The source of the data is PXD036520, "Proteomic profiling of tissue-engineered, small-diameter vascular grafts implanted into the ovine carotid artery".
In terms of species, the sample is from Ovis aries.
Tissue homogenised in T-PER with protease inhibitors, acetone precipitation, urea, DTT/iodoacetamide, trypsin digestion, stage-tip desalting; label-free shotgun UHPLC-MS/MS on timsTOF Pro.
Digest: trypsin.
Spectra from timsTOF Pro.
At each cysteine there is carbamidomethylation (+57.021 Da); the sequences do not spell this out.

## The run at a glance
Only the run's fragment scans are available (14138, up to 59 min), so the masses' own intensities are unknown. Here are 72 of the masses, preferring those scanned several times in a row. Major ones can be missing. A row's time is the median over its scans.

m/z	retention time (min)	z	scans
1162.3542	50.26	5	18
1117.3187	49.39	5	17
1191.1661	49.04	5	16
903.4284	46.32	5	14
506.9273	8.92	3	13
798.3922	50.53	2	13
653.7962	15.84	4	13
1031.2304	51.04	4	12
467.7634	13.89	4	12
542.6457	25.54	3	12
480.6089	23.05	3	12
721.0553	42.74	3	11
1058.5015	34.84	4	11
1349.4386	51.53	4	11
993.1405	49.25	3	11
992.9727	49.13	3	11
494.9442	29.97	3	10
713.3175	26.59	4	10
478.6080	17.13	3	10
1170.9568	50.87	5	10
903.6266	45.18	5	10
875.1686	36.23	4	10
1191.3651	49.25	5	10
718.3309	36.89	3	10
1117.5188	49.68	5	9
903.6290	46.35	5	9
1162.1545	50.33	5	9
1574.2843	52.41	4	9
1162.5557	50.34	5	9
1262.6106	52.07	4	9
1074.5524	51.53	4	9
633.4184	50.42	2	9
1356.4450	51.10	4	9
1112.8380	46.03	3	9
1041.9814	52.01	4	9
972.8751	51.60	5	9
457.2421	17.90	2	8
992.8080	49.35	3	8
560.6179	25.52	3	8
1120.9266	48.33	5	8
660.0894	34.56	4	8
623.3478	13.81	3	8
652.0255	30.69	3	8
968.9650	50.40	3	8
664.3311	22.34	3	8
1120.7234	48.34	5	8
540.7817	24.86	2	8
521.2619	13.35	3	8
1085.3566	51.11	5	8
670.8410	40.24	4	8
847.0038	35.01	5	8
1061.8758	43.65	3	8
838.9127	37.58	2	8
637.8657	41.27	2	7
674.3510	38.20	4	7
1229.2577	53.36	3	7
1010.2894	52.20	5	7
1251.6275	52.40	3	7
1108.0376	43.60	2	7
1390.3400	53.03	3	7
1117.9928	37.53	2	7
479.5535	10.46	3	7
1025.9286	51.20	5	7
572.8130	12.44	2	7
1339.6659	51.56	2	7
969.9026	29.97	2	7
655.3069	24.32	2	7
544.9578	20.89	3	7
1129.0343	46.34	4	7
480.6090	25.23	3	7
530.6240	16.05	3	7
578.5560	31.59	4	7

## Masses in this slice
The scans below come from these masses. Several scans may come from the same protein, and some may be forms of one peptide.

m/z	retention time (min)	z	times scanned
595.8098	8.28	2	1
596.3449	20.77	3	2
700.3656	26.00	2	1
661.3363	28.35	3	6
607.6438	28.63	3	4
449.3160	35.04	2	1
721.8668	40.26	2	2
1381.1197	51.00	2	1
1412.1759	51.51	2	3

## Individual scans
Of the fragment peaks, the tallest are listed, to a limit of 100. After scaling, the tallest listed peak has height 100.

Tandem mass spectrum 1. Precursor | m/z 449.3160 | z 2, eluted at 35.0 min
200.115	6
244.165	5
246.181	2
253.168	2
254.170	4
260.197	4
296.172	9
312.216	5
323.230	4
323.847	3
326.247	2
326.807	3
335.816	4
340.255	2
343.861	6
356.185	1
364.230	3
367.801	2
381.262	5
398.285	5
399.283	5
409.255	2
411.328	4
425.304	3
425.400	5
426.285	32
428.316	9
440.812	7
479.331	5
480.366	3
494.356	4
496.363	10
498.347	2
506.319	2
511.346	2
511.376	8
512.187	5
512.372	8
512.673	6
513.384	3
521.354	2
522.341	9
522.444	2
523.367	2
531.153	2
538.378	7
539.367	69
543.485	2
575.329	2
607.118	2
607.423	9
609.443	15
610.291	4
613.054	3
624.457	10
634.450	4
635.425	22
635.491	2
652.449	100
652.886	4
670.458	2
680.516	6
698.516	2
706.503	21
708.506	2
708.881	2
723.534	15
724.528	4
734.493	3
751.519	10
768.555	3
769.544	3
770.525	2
First choice: (carb)-RIILLVK (prob. 0.85)
Peak identities: 246.181 is y2, 698.516 is y6, 200.115 is b1, 426.285 is b3, 539.367 is b4, 652.449 is b5, 751.519 is b6, 296.172 is b2-NH3, 409.255 is b3-NH3, 521.354 is b4-H2O, 522.341 is b4-NH3, 635.425 is b5-NH3, 734.493 is b6-NH3, 398.285 is a3, 624.457 is a5

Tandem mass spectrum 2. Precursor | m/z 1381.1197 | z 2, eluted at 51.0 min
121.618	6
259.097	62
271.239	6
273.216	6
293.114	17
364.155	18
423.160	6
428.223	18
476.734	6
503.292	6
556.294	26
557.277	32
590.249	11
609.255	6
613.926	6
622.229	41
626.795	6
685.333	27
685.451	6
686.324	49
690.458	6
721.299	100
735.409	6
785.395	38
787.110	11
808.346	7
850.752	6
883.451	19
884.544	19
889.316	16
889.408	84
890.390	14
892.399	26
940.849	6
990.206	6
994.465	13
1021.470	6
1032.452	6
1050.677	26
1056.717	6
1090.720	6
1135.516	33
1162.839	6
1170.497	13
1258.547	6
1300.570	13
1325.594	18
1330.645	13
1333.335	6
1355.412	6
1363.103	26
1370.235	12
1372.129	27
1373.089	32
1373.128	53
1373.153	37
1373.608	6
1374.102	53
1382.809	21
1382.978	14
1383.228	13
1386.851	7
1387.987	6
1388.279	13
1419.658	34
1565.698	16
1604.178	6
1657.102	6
First choice: (ac)-ASYEEVSVSGYEEFMQVVEQHSGK (prob. 0.90)
Peak identities: 428.223 is y4, 556.294 is y5, 685.333 is y6, 883.451 is y8, 364.155 is b3, 622.229 is b5, 721.299 is b6, 808.346 is b7, 889.408 is b8-H2O, 1372.129 is parent-H2O(2+)

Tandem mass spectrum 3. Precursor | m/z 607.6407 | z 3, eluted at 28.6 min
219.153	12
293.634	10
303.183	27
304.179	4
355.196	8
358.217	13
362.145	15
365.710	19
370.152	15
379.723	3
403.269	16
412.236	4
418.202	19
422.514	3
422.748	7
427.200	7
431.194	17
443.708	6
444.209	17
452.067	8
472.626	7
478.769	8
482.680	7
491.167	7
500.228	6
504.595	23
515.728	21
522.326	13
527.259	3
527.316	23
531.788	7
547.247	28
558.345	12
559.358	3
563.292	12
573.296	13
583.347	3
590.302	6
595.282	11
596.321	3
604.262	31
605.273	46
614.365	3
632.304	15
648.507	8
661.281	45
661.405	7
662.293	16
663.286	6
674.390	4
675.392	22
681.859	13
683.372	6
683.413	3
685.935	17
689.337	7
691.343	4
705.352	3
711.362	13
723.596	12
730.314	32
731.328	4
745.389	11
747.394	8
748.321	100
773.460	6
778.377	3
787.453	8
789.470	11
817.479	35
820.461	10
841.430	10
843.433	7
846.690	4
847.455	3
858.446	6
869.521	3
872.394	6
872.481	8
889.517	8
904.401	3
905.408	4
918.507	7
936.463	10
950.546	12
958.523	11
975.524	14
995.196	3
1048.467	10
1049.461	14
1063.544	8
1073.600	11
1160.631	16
First choice: DKGILFVGSGVSGGEDGAR (prob. 0.99)
Peak identities: 303.183 is y3, 418.202 is y4, 547.247 is y5, 604.262 is y6, 661.281 is y7, 748.321 is y8, 904.401 is y10, 1048.467 is y12, 527.316 is b5, 674.390 is b6, 773.460 is b7, 1073.600 is b11, 1160.631 is b12, 293.634 is y6-H2O(2+), 730.314 is y8-H2O, 443.708 is y10-H2O(2+), 515.728 is y12-H2O(2+), 478.769 is b10-H2O(2+), 905.408 is y10 isotope

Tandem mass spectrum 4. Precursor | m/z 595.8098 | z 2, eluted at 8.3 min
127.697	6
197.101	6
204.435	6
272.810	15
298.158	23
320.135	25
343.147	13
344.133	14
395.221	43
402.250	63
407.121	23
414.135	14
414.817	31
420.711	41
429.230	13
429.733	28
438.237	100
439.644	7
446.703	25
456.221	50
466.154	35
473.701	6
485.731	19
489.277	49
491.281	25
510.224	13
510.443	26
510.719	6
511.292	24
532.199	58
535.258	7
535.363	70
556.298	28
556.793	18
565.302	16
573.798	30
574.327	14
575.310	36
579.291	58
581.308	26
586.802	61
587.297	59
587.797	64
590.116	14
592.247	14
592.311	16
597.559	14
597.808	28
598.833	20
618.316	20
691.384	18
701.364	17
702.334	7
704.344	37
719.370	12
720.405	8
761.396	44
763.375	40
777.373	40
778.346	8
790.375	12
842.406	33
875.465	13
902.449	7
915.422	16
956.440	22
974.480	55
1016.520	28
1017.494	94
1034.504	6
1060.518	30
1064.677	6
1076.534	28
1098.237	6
First choice: LSDRTESLNR (prob. 0.99)
Peak identities: 402.250 is y3, 489.277 is y4, 618.316 is y5, 719.370 is y6, 875.465 is y7, 438.237 is y7(2+), 702.334 is b6, 902.449 is b8, 1016.520 is b9, 701.364 is y6-H2O, 429.230 is y7-H2O(2+), 429.733 is y7-NH3(2+), 1060.518 is y9-NH3, 586.802 is parent-H2O(2+), 587.297 is parent-NH3(2+), 587.797 is parent-NH3(2+) isotope

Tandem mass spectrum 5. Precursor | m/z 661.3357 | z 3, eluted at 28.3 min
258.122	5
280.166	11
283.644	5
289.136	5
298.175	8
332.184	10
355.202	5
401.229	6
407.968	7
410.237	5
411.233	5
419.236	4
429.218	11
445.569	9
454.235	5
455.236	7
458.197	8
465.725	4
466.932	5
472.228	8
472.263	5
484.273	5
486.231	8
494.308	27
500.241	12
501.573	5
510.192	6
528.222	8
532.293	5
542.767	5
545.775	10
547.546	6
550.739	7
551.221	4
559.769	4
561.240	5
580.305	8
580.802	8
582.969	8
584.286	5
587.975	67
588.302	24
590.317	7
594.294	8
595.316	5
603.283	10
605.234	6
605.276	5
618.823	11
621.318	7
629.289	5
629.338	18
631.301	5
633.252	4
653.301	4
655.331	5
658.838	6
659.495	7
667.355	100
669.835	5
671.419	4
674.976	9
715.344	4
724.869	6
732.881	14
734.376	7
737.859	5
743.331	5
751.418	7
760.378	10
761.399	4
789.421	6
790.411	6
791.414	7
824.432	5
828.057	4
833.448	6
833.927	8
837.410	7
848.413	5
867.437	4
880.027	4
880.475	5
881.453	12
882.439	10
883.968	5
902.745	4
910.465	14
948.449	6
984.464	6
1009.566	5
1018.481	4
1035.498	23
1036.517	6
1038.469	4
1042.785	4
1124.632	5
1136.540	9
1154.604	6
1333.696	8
First choice: YGPSLMPGGNKEAWPHIK (prob. 0.99)
Peak identities: 494.308 is y4, 751.418 is y6, 880.475 is y7, 590.317 is y10(2+), 618.823 is y11(2+), 1333.696 is y12, 667.355 is y12(2+), 732.881 is y13(2+), 789.421 is y14(2+), 881.453 is y16(2+), 587.975 is y16(3+), 332.184 is y5-NH3(2+), 658.838 is y12-NH3(2+), 824.432 is y15-NH3(2+), 500.241 is b5-H2O, 631.301 is b6-H2O, 542.767 is b11-H2O(2+), 655.331 is parent-H2O(3+), 280.166 is int. PSL-H2O, 298.175 is int. PSL, 429.218 is int. PSLM
Further peaks fit a co-eluting peptide: WTSTSMPWGAAK [z=2] - 629.338 is y6, 760.378 is y7, 1035.498 is y10, 1136.540 is y11

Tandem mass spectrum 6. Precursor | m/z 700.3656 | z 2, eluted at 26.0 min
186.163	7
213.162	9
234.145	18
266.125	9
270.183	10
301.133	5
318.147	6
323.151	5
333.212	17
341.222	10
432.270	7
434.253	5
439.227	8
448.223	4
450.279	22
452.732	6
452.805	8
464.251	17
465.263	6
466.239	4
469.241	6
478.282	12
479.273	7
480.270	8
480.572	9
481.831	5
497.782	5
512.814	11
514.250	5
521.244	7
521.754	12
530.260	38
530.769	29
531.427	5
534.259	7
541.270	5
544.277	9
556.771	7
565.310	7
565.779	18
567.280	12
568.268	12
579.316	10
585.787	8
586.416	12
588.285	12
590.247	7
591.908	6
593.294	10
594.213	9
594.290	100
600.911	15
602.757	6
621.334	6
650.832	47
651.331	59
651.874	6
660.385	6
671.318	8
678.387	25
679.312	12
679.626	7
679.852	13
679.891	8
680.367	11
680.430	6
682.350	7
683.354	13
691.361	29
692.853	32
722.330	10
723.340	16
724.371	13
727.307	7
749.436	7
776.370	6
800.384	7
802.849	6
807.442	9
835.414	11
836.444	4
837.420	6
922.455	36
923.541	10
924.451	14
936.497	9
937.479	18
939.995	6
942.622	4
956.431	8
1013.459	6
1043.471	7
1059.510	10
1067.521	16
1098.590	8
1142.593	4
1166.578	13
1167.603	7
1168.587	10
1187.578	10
First choice: VLGAHSLEEMVSK (prob. 0.99)
Peak identities: 234.145 is y2, 333.212 is y3, 464.251 is y4, 593.294 is y5, 722.330 is y6, 835.414 is y7, 922.455 is y8, 1059.510 is y9, 530.260 is y9(2+), 565.779 is y10(2+), 1187.578 is y11, 594.290 is y11(2+), 650.832 is y12(2+), 213.162 is b2, 270.183 is b3, 341.222 is b4, 478.282 is b5, 565.310 is b6, 678.387 is b7, 807.442 is b8, 936.497 is b9, 1067.521 is b10, 534.259 is b10(2+), 1166.578 is b11, 452.732 is y8-H2O(2+), 521.754 is y9-NH3(2+), 556.771 is y10-H2O(2+), 585.787 is y11-NH3(2+), 660.385 is b7-H2O, 450.279 is a5, 691.361 is parent-H2O(2+), 266.125 is int. GAH, 318.147 is int. MVS, 651.331 is y12(2+) isotope

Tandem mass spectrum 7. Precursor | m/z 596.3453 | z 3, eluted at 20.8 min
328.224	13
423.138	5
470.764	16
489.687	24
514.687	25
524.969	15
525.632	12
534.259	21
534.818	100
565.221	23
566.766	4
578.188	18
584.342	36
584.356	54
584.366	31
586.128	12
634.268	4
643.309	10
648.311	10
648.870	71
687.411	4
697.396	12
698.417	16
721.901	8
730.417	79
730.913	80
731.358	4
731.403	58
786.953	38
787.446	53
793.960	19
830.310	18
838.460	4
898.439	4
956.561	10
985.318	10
First choice: TLIYEVSKRPSGIPAR (prob. 0.90)
Peak identities: 697.396 is y7, 534.818 is y10(2+), 584.356 is y11(2+), 648.870 is y12(2+), 730.417 is y13(2+), 786.953 is y14(2+), 524.969 is y14(3+), 328.224 is b3, 721.901 is y13-NH3(2+), 730.913 is y13(2+) isotope

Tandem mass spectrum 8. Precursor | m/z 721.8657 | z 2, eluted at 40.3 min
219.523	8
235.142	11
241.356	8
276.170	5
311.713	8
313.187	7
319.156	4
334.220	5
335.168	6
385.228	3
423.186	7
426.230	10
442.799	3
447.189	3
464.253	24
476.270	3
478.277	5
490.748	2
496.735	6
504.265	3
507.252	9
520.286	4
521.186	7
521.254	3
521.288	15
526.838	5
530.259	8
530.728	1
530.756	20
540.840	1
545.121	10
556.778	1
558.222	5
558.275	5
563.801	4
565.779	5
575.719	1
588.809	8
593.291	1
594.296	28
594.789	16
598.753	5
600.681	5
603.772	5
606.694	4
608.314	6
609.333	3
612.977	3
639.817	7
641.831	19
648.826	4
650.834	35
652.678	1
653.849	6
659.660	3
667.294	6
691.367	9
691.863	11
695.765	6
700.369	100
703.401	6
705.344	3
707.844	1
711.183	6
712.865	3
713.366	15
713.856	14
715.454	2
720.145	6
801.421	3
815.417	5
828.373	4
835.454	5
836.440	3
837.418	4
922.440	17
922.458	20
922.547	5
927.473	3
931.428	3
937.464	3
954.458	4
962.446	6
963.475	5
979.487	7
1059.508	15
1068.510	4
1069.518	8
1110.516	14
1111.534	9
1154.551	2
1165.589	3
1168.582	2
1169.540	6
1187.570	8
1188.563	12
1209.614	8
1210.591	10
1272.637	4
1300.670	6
Against scan 6, this peptide measures about 43.00 Da heavier. Shared peaks include that scan's y5, y8, y9, y9(2+), y10(2+), y11, y11(2+) and y12(2+). Moved by the same mass: that scan's b3 to 313.187, b5 to 521.288, b6 to 608.314, b9 to 979.487, b10 to 1110.516.
First choice: (carb)-VLGAHSLEEMVSK (prob. 0.90)
Peak identities: 464.253 is y4, 593.291 is y5, 922.458 is y8, 1059.508 is y9, 530.259 is y9(2+), 565.779 is y10(2+), 1187.570 is y11, 594.296 is y11(2+), 1300.670 is y12, 650.834 is y12(2+), 313.187 is b3, 521.288 is b5, 608.314 is b6, 979.487 is b9, 1110.516 is b10, 1209.614 is b11, 648.826 is b12(2+), 521.254 is y9-H2O(2+), 556.778 is y10-H2O(2+), 1169.540 is y11-H2O, 641.831 is y12-H2O(2+), 703.401 is b7-H2O, 639.817 is b12-H2O(2+), 712.865 is parent-H2O(2+), 713.366 is parent-NH3(2+), 447.189 is int. EMVS

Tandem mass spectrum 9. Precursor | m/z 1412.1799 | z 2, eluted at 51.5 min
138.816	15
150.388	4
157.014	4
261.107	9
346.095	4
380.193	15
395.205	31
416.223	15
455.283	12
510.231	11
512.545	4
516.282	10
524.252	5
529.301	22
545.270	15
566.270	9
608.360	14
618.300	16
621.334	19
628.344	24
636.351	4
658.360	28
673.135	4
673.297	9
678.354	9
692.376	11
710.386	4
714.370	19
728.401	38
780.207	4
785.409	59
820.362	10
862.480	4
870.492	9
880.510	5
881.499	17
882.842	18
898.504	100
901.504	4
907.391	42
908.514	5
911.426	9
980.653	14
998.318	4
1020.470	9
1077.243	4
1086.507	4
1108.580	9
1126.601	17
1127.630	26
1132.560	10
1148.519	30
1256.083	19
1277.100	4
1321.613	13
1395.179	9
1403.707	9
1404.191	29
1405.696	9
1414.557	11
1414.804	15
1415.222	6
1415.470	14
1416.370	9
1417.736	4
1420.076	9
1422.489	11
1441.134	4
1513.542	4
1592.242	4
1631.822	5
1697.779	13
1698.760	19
First choice: AISTGVQAGIPMPCFTTALSFYDGYR (prob. 0.90)
Peak identities: 395.205 is y3, 510.231 is y4, 673.297 is y5, 820.362 is y6, 907.391 is y7, 1020.470 is y8, 1697.779 is y14, 529.301 is b6, 728.401 is b8, 785.409 is b9, 898.504 is b10, 1126.601 is b12, 1631.822 is b16, 710.386 is b8-H2O, 1108.580 is b12-H2O

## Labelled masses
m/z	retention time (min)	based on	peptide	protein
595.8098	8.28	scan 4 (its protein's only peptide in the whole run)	LSDRTESLNR	LSP1 (rests on one peptide)
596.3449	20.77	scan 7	TLIYEVSKRPSGIPAR	a variant or close relative of Ig-like domain-containing protein (A0A836CVC6)
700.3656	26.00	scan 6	VLGAHSLEEMVSK	PGD
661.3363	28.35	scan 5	YGPSLMPGGNKEAWPHIK	PGD
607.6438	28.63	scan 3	DKGILFVGSGVSGGEDGAR	PGD
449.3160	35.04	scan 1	(carb)-RIILLVK	PGD
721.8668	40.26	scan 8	(carb)-VLGAHSLEEMVSK	PGD
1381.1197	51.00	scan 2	(ac)-ASYEEVSVSGYEEFMQVVEQHSGK	TXNDC17
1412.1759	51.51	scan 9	AISTGVQAGIPMPCFTTALSFYDGYR	PGD

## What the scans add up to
- Scans 1, 3, 5, 6, 8 and 9: 5 peptides of 6-phosphogluconate dehydrogenase, decarboxylating (PGD, P00349). These scans cover residues 52-64, 70-76, 118-154 and 409-434 of its 483 residues.